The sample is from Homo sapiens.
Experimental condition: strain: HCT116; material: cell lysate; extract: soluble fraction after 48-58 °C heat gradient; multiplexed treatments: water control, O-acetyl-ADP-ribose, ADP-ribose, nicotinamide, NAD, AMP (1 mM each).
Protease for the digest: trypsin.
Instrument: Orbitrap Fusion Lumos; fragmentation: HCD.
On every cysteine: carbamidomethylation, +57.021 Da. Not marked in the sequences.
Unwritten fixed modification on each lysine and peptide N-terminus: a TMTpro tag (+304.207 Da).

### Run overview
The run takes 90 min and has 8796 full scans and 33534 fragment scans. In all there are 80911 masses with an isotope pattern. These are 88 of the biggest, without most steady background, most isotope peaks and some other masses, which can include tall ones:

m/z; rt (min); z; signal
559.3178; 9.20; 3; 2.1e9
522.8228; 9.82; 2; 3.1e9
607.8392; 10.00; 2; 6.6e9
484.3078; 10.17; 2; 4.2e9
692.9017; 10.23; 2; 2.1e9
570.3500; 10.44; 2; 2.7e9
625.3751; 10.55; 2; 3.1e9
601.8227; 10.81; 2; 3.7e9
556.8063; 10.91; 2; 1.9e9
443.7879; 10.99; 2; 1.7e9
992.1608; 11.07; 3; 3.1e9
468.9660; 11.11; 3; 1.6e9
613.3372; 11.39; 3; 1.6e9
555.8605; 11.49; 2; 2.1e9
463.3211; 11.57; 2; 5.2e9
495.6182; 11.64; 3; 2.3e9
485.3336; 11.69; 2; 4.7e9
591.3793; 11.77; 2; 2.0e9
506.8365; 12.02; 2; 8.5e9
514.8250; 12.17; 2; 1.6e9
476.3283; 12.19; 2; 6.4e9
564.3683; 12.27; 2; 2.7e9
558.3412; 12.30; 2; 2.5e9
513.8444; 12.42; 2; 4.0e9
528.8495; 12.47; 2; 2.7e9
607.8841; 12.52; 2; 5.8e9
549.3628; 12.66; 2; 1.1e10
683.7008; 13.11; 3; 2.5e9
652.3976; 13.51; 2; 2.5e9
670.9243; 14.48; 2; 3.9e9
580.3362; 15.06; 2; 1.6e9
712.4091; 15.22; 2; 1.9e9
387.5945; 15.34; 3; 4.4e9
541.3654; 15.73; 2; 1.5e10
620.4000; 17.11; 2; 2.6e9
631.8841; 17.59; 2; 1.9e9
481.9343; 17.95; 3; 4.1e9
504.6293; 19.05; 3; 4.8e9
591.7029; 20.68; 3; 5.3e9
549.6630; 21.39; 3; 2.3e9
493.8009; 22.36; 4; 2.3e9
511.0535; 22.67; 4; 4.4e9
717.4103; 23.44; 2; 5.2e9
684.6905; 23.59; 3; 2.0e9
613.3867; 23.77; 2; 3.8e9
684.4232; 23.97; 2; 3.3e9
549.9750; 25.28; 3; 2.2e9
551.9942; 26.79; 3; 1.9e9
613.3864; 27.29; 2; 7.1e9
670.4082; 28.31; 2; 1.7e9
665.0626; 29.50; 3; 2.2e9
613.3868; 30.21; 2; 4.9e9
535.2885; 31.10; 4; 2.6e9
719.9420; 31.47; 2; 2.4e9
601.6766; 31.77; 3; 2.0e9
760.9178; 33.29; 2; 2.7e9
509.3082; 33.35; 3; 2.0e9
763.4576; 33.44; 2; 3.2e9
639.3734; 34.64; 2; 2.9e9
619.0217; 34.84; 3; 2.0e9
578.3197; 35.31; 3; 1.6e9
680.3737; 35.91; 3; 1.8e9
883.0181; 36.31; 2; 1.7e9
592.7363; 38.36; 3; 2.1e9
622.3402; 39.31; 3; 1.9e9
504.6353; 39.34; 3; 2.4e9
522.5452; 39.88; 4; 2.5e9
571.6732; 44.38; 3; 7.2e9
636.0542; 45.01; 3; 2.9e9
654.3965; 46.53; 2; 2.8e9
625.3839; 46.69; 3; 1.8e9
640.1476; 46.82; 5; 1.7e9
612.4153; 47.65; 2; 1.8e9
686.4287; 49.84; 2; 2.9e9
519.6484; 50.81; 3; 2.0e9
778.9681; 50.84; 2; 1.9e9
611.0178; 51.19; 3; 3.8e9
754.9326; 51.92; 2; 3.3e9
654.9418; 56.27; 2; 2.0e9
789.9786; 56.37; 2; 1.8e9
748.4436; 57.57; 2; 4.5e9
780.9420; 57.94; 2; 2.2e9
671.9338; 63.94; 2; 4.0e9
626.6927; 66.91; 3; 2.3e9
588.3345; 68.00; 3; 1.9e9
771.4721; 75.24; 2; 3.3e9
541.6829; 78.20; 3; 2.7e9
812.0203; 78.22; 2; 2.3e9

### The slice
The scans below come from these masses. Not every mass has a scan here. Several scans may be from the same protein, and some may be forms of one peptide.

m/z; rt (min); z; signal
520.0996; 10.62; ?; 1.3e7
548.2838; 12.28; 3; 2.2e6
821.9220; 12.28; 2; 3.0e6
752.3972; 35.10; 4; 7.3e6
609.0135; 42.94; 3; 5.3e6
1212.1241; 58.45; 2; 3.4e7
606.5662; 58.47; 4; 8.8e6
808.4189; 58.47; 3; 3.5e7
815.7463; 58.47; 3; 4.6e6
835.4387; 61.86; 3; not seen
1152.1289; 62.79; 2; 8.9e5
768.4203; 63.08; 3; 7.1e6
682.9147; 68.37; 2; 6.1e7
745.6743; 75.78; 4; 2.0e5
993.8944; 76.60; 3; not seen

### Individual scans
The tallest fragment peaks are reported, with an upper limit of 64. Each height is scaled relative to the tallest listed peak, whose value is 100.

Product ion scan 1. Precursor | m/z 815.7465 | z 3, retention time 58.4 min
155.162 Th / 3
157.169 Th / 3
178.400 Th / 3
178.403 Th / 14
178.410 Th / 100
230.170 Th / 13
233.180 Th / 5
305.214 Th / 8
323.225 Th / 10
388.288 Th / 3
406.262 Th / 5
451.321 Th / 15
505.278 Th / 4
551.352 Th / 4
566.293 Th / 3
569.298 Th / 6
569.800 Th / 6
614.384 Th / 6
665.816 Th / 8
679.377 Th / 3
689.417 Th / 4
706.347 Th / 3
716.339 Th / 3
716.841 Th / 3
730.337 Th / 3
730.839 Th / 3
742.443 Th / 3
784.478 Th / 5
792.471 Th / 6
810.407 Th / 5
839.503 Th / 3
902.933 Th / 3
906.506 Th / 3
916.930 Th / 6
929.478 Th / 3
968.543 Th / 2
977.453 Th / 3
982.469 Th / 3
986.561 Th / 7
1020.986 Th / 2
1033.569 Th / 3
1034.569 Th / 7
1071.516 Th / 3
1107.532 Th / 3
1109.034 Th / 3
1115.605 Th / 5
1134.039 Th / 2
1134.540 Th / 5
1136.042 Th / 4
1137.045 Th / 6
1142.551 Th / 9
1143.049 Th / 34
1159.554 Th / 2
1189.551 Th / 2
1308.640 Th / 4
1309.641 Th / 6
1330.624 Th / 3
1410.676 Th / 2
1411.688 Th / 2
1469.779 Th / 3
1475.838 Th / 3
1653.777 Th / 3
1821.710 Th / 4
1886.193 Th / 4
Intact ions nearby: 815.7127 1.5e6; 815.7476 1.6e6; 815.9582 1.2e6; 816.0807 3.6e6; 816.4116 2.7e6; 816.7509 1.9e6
Peak identities: y1 +K at 451.32, y2 +Y at 614.38, y3 +Q at 742.44, y5 +PF at 986.56, y6 +E at 1115.61, y8 +GD[Cation:Na] at 1309.64, y9 +T at 1410.68, y11 +NE at 1653.78, b1 +T at 406.26, b2 +C at 566.29, b3 +L at 679.38, b5 +LN at 906.51, b9 at 1330.62, cleaved tag at 305.21, y9 isotope at 1411.69
Proposed peptide: TCLLNETGDEPFQYK with a sodium ion in place of a proton (+21.982 Da); the site is not settled - high, 90%

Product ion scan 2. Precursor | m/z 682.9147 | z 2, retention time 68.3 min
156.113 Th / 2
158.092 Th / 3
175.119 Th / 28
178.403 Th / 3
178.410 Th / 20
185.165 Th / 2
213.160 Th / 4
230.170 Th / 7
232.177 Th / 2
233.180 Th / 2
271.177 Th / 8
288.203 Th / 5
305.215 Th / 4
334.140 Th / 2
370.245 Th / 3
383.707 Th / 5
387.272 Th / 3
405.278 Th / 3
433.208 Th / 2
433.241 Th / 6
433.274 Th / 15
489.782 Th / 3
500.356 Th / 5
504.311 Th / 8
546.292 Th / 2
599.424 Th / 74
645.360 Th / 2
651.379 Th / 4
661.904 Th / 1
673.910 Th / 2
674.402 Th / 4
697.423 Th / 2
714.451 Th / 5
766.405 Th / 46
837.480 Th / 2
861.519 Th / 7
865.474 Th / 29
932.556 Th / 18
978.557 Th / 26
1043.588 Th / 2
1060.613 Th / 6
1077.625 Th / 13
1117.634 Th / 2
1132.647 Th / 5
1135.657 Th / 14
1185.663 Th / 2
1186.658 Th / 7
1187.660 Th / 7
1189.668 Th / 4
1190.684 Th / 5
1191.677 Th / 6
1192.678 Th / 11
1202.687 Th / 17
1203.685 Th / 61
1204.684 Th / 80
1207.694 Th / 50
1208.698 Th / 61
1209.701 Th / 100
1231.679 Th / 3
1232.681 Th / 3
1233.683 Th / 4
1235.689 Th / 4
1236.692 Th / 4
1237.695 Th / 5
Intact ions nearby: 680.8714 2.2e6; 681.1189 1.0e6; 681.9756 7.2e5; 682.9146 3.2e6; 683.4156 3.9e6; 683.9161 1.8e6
Peak identities: y1 +R at 175.12, y2 +L at 288.20, y3 +V at 387.27, y4 +L at 500.36, y5 +V at 599.42, y6 +D at 714.45, y7 +F at 861.52, y8 +A at 932.56, b1 +Q at 433.27, b2 +A at 504.31, b3 +F at 651.38, b4 +D at 766.41, b5 +V at 865.47, b6 +L at 978.56, b7 +V at 1077.63, y1-NH3 at 158.09, y2-NH3 at 271.18, y3-NH3 at 370.25, y6-NH3 at 697.42, a1 at 405.28, a5 at 837.48, precursor-H2O++ at 673.91, precursor-NH3++ at 674.40, AFD internal at 334.14, AFDV internal at 433.21, cleaved tag at 305.22
Proposed peptide: QAFDVLVLR - very high, 99%

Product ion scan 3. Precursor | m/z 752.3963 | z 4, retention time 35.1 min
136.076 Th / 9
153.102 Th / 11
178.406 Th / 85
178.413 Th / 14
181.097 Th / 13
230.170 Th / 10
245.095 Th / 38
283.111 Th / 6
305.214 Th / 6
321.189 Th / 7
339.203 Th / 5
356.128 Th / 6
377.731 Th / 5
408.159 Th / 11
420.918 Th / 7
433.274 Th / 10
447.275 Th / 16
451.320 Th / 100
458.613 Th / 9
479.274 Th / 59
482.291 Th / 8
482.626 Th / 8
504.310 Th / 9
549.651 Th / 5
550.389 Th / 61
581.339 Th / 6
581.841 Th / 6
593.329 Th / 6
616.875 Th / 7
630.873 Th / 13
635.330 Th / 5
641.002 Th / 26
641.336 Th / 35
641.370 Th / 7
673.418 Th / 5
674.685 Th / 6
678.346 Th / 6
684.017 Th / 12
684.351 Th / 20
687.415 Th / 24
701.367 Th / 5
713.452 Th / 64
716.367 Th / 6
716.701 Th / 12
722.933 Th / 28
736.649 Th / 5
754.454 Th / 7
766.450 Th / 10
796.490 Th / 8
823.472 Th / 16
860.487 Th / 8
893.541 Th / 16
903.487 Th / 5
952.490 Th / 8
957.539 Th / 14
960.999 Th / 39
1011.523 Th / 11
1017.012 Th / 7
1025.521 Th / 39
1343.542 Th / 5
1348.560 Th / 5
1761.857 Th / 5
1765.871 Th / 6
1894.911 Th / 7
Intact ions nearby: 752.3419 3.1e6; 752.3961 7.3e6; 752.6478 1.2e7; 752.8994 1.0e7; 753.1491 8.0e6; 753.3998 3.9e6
Peak identities: no assignments
Proposed peptide: no confident match

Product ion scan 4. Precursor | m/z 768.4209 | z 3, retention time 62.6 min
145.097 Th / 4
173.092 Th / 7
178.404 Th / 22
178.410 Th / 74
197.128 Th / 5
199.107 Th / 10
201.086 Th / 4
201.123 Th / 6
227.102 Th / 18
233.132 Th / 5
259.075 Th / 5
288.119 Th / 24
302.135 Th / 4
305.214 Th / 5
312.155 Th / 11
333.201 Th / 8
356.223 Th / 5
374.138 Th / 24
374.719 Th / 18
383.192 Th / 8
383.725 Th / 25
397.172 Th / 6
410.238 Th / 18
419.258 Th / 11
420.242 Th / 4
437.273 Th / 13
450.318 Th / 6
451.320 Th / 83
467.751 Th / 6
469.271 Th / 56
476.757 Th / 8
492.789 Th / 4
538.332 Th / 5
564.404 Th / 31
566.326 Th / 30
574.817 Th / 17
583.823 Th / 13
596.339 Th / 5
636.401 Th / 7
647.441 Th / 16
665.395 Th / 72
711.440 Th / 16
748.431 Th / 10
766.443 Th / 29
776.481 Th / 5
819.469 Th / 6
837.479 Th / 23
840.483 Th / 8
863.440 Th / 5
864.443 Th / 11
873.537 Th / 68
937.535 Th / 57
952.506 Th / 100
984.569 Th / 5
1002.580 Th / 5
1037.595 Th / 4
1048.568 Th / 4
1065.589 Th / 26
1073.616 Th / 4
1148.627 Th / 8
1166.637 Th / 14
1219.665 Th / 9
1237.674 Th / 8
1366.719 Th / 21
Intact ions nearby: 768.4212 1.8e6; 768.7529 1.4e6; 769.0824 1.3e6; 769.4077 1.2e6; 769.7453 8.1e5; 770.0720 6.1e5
Peak identities: y1 +K at 451.32, y2 +I at 564.40, y3 +M[Oxidation] at 711.44, y3++ at 356.22, y4 +E at 840.48, y5 +P at 937.54, y5++ at 469.27, b1 +N at 419.26, b2 +F at 566.33, b3 +V at 665.40, b4 +T at 766.44, b5 +A at 837.48, b6 +D at 952.51, b7 +L at 1065.59, b8 +T at 1166.64, b9 +A at 1237.67, b10 +E at 1366.72, y3-CH4SO at 647.44, y4-CH4SO at 776.48, y5-CH4SO at 873.54, y5-CH4SO++ at 437.27, y6-CH4SO at 1002.58, y7-CH4SO at 1073.62, b4-H2O at 748.43, b5-H2O at 819.47, b7-NH3 at 1048.57, b8-H2O at 1148.63, b9-H2O at 1219.67, a2 at 538.33, a7 at 1037.60, TA-CO internal at 145.10, TA internal at 173.09, EP-CO internal at 199.11, AE internal at 201.09, VT internal at 201.12, EP internal at 227.10, TAD internal at 288.12, TAE internal at 302.14, PEM[Oxidation] internal at 374.14, cleaved tag at 305.21
Proposed peptide: NFVTADLTAEPEM[Oxidation]IK - very high, 99%

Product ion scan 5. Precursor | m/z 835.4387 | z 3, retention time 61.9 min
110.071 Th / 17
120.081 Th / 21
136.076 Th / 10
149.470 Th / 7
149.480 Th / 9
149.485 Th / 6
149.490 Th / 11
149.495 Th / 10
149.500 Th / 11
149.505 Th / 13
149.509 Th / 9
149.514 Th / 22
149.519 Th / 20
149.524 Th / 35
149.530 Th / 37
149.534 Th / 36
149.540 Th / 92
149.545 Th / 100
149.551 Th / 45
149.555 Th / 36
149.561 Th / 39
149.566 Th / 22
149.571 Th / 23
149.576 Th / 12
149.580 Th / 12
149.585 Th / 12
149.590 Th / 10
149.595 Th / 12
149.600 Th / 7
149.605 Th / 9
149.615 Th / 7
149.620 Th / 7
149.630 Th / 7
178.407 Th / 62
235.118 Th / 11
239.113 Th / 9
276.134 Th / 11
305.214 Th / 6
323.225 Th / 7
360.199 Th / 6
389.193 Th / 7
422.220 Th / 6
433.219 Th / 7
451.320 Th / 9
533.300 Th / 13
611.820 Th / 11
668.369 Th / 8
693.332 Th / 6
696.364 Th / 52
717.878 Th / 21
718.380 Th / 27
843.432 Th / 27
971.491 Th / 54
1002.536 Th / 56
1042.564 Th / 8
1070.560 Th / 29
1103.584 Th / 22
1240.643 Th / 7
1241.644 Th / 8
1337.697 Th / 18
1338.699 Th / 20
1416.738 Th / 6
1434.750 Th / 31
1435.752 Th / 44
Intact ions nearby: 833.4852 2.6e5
Peak identities: y4 at 360.20, y7 +FGE at 693.33, y10 +PVI at 1002.54, y11 +T at 1103.58, y12 +H at 1240.64, y13 +P at 1337.70, y14 +P at 1434.75, y14++ at 717.88, b3 +GNG at 533.30, b4 +Y at 696.36, b5 +F at 843.43, b6 +Q at 971.49, b7 +V at 1070.56, y12-H2O++ at 611.82, y14-H2O at 1416.74, a4 at 668.37, a7 at 1042.56, PPHT internal at 433.22, immonium H at 110.07, immonium F at 120.08, immonium Y at 136.08, cleaved tag at 305.21, y14++ isotope at 718.38, y12 isotope at 1241.64, y13 isotope at 1338.70, y14 isotope at 1435.75
Proposed peptide: GNGYFQVPPHTPVIFGEAGGR - very high, 99%

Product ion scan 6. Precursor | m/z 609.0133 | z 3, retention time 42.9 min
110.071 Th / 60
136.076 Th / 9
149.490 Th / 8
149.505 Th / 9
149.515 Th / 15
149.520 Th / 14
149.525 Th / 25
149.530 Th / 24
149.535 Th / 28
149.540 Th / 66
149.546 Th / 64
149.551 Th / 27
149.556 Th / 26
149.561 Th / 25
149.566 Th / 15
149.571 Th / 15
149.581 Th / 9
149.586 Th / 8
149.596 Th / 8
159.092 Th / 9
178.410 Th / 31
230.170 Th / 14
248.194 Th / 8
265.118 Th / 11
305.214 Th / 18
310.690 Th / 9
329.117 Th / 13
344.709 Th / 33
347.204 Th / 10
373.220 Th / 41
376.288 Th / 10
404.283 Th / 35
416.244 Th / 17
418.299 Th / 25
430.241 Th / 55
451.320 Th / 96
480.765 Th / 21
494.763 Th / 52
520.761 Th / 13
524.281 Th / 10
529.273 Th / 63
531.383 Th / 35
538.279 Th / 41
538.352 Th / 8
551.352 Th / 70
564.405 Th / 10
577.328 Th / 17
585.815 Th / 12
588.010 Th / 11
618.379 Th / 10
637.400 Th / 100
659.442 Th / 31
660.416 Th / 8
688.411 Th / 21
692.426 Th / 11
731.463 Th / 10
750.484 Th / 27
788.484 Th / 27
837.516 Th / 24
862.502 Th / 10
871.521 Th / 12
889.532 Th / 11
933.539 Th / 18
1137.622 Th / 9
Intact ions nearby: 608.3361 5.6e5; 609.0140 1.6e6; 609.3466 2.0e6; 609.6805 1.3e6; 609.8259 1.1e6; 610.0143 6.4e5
Peak identities: y1 +K at 451.32, y2 +W at 637.40, y3 +L at 750.48, y4 +S at 837.52, y7 +GNE at 1137.62, b1 +V at 404.28, b2 +F at 551.35, b3 +H at 688.41, b3++ at 344.71, b4++ +G at 373.22, b5++ +N at 430.24, b6++ +E at 494.76, b7++ +S at 538.28, y2-NH3++ at 310.69, b7-H2O++ at 529.27, b8-H2O++ at 585.82, a1 at 376.29, a3 at 660.42, immonium H at 110.07, immonium W at 159.09, cleaved tag at 305.21
Proposed peptide: VFHGNESLWK - very high, 99%

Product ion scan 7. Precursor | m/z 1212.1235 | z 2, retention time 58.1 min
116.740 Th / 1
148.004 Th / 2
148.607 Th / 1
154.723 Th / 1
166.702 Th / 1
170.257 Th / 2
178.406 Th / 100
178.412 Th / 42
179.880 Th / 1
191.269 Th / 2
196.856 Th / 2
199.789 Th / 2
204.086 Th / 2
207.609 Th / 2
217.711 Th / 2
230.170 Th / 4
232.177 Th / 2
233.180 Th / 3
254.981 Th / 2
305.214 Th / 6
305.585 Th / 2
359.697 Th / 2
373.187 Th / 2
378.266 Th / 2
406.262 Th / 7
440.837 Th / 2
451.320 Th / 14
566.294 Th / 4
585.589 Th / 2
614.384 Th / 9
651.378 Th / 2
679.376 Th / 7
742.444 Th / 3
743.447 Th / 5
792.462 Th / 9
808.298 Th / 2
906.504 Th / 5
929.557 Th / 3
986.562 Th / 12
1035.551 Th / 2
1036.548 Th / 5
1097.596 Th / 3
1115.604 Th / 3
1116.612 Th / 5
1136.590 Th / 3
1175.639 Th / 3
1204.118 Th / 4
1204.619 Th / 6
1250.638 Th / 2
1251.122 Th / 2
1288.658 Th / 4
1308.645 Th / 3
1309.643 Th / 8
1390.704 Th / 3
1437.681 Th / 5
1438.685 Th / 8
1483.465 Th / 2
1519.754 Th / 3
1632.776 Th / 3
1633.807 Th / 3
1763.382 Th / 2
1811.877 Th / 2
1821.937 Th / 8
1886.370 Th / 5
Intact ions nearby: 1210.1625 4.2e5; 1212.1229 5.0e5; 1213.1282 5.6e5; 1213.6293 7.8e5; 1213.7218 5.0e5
Relative to scan 1, this peptide measures about 21.99 Da lighter. Recurring here: scan 1's b2, b3, b5, y1, y2, y3, y5 and y6. Shifted by that mass: scan 1's b9 to 1308.65.
Peak identities: y1 +K at 451.32, y2 +Y at 614.38, y3 +Q at 742.44, y5 +PF at 986.56, y6 +E at 1115.60, b1 +T at 406.26, b2 +C at 566.29, b3 +L at 679.38, b4 +L at 792.46, b5 +N at 906.50, b6 +E at 1035.55, b7 +T at 1136.59, b9 +GD at 1308.65, b10 +E at 1437.68, y6-H2O at 1097.60, a1 at 378.27, a3 at 651.38, PFQ internal at 373.19, cleaved tag at 305.21, y6 isotope at 1116.61, b10 isotope at 1438.69
Proposed peptide: TCLLNETGDEPFQYK - very high, 99%

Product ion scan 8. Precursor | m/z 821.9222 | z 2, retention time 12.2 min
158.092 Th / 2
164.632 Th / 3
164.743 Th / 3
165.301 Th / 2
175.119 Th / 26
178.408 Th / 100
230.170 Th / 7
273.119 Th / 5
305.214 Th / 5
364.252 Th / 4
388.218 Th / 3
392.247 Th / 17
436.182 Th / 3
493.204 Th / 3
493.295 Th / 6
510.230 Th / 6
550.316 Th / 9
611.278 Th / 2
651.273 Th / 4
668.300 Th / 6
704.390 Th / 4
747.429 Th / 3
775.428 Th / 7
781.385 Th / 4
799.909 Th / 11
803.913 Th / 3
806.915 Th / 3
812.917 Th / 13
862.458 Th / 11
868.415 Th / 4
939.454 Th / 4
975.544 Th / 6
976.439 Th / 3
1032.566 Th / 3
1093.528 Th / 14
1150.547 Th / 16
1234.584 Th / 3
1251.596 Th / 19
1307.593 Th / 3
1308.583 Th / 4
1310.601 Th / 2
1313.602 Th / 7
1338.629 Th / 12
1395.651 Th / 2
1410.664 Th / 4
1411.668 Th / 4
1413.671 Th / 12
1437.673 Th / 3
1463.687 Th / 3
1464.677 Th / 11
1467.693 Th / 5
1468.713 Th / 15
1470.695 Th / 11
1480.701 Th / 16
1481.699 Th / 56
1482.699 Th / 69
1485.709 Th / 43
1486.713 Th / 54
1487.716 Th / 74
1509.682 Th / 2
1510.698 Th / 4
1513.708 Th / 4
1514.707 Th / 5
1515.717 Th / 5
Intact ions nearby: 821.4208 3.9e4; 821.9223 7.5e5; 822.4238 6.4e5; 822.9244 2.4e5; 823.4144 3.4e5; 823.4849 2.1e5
Peak identities: y1 +R at 175.12, y4 +GYD at 510.23, y5 +T at 611.28, y6 +G at 668.30, y7 +L at 781.39, y8 +S at 868.42, y9 +A at 939.45, y11 +PG at 1093.53, y12 +G at 1150.55, y13 +T at 1251.60, b1 +S at 392.25, b2 +T at 493.30, b3 +G at 550.32, b5 +PG at 704.39, b6 +A at 775.43, b7 +S at 862.46, b8 +L at 975.54, b9 +G at 1032.57, b13 at 1468.71, y1-NH3 at 158.09, y2-NH3 at 273.12, y3-NH3 at 436.18, y4-NH3 at 493.20, y6-NH3 at 651.27, a1 at 364.25, a6 at 747.43, precursor-H2O++ at 812.92, cleaved tag at 305.21
Proposed peptide: STGPGASLGTGYDR - very high, 99%

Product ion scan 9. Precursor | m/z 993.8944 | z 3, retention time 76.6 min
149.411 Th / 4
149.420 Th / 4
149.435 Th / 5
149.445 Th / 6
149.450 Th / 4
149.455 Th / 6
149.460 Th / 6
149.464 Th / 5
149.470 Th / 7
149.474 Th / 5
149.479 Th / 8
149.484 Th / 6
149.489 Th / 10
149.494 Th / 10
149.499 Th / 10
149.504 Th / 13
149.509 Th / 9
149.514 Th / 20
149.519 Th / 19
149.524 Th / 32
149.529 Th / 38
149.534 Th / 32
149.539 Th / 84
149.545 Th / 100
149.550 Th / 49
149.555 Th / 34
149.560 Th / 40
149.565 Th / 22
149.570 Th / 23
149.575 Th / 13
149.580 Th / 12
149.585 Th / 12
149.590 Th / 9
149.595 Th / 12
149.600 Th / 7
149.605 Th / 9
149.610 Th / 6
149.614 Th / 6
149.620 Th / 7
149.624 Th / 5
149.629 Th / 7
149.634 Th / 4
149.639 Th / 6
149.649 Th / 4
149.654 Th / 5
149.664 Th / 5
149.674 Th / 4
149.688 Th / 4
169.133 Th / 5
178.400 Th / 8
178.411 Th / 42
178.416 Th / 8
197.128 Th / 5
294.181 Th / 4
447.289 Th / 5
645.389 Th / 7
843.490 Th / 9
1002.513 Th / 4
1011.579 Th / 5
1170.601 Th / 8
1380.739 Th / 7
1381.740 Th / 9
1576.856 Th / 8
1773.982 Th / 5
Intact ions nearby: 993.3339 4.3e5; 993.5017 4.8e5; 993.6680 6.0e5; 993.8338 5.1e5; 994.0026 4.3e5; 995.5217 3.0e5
Peak identities: y10 at 1002.51, y12 +PA at 1170.60, y14 +PL at 1380.74, y16 +PV at 1576.86, b2 +AA at 447.29, b4 +PT at 645.39, b6 +PT at 843.49, b8 +PA at 1011.58, y14 isotope at 1381.74
Proposed peptide: AAPTPTPAPVPVPVPLPAPAPAPHGEAR - high, 90%

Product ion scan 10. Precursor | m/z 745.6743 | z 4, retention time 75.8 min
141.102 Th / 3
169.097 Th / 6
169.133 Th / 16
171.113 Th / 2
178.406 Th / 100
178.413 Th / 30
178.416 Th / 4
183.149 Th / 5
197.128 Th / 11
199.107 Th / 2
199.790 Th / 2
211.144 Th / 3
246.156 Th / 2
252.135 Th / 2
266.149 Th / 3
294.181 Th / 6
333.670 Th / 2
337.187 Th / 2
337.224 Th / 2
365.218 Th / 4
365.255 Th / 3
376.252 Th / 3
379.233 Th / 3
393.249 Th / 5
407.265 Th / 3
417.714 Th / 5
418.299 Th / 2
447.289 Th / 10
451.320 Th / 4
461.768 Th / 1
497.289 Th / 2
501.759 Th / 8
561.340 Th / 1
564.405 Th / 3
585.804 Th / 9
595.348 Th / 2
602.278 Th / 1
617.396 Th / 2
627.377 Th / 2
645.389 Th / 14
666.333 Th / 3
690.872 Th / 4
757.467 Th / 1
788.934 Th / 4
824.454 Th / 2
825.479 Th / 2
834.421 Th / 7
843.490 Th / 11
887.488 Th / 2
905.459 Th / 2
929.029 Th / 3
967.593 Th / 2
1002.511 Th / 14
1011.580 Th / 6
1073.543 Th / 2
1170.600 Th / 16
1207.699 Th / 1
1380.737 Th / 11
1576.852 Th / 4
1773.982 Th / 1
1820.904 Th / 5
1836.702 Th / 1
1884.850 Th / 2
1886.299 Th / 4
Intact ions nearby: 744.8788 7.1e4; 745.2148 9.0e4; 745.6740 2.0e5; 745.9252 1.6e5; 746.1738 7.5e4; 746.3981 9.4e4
Same neutral mass as scan 9, at another charge. Recurring here: scan 9's b2, b4, b6, b8, y10, y12, y14 and y16.
Peak identities: y2 +AR at 246.16, y6 at 666.33, y6++ at 333.67, y8 +PA at 834.42, y8++ at 417.71, y9 +A at 905.46, y10 +P at 1002.51, y10++ at 501.76, y11 +A at 1073.54, y12 +P at 1170.60, y12++ at 585.80, y14 +PL at 1380.74, y14++ at 690.87, y16 +PV at 1576.85, y16++ at 788.93, b1 +A at 376.25, b2 +A at 447.29, b4 +PT at 645.39, b6 +PT at 843.49, b8 +PA at 1011.58, b10 +PV at 1207.70, b4-H2O at 627.38, b6-H2O at 825.48, a4 at 617.40, PAP internal at 266.15, PVP internal at 294.18, PAPA internal at 337.19, PAPV internal at 365.22, PLPA internal at 379.23, PVPV internal at 393.25, PVPL internal at 407.27, PAPVPV internal at 561.34
Proposed peptide: AAPTPTPAPVPVPVPLPAPAPAPHGEAR - very high, 99%

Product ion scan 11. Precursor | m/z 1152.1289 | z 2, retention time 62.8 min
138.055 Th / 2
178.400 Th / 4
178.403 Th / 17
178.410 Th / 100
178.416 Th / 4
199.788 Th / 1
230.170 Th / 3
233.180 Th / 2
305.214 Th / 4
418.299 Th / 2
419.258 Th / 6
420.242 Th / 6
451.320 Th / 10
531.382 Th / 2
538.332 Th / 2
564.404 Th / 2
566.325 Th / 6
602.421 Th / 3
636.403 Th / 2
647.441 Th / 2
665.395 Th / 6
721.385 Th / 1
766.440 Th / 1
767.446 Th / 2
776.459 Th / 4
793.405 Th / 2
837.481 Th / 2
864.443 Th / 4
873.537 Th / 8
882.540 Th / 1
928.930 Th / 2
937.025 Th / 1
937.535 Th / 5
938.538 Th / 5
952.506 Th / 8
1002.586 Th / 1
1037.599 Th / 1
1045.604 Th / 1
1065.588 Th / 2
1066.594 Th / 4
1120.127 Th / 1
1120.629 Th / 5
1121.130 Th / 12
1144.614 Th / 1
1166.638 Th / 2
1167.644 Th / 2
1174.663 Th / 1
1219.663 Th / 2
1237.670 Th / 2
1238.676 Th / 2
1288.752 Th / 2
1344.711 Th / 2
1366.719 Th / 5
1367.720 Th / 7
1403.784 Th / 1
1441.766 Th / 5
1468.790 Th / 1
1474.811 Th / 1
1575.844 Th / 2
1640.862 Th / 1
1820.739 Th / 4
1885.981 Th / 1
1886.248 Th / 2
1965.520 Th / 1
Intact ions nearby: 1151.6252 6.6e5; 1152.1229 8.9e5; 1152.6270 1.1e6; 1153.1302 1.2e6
Same neutral mass as scan 4, at another charge and at about the same time. The peaks in common include scan 4's b6, b7, b8, b9, b10, y1, y2 and y5.
Peak identities: y1 +K at 451.32, y2 +I at 564.40, y5 +PEM[Oxidation] at 937.54, b1 +N at 419.26, b2 +F at 566.33, b3 +V at 665.40, b4 +T at 766.44, b5 +A at 837.48, b6 +D at 952.51, b7 +L at 1065.59, b8 +T at 1166.64, b9 +A at 1237.67, b10 +E at 1366.72, y3-CH4SO at 647.44, y5-CH4SO at 873.54, y6-CH4SO at 1002.59, y8-CH4SO at 1174.66, b9-H2O at 1219.66, a2 at 538.33, a7 at 1037.60, precursor-CH4SO++ at 1120.13, cleaved tag at 305.21, y5 isotope at 938.54, b8 isotope at 1167.64, b10 isotope at 1367.72
Proposed peptide: NFVTADLTAEPEM[Oxidation]IK - very high, 98%

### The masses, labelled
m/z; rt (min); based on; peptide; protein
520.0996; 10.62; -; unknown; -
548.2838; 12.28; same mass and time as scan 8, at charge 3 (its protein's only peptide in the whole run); STGPGASLGTGYDR; CLDN3 (rests on one peptide)
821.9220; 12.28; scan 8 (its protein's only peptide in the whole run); STGPGASLGTGYDR; CLDN3 (rests on one peptide)
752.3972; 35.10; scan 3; unknown; -
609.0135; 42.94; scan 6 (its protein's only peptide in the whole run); VFHGNESLWK; DHRS2 (rests on one peptide)
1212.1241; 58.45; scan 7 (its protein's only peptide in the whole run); TCLLNETGDEPFQYK; GLUL (rests on one peptide)
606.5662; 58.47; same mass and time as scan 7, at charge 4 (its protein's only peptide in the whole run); TCLLNETGDEPFQYK; GLUL (rests on one peptide)
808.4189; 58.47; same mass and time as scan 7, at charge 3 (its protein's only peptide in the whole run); TCLLNETGDEPFQYK; GLUL (rests on one peptide)
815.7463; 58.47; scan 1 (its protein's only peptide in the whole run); TCLLNETGDEPFQYK, carrying a sodium ion in place of a proton (+21.982 Da) at an undetermined site; GLUL (rests on one peptide)
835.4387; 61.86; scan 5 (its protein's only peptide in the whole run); GNGYFQVPPHTPVIFGEAGGR; WDR48 (rests on one peptide)
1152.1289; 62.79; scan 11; NFVTADLTAEPEM[Oxidation]IK; STAM
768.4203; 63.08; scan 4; NFVTADLTAEPEM[Oxidation]IK; STAM
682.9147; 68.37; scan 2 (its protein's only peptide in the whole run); QAFDVLVLR; DIS3L2 (rests on one peptide)
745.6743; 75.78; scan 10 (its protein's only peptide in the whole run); AAPTPTPAPVPVPVPLPAPAPAPHGEAR; SPEN (rests on one peptide)
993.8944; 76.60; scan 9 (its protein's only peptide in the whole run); AAPTPTPAPVPVPVPLPAPAPAPHGEAR; SPEN (rests on one peptide)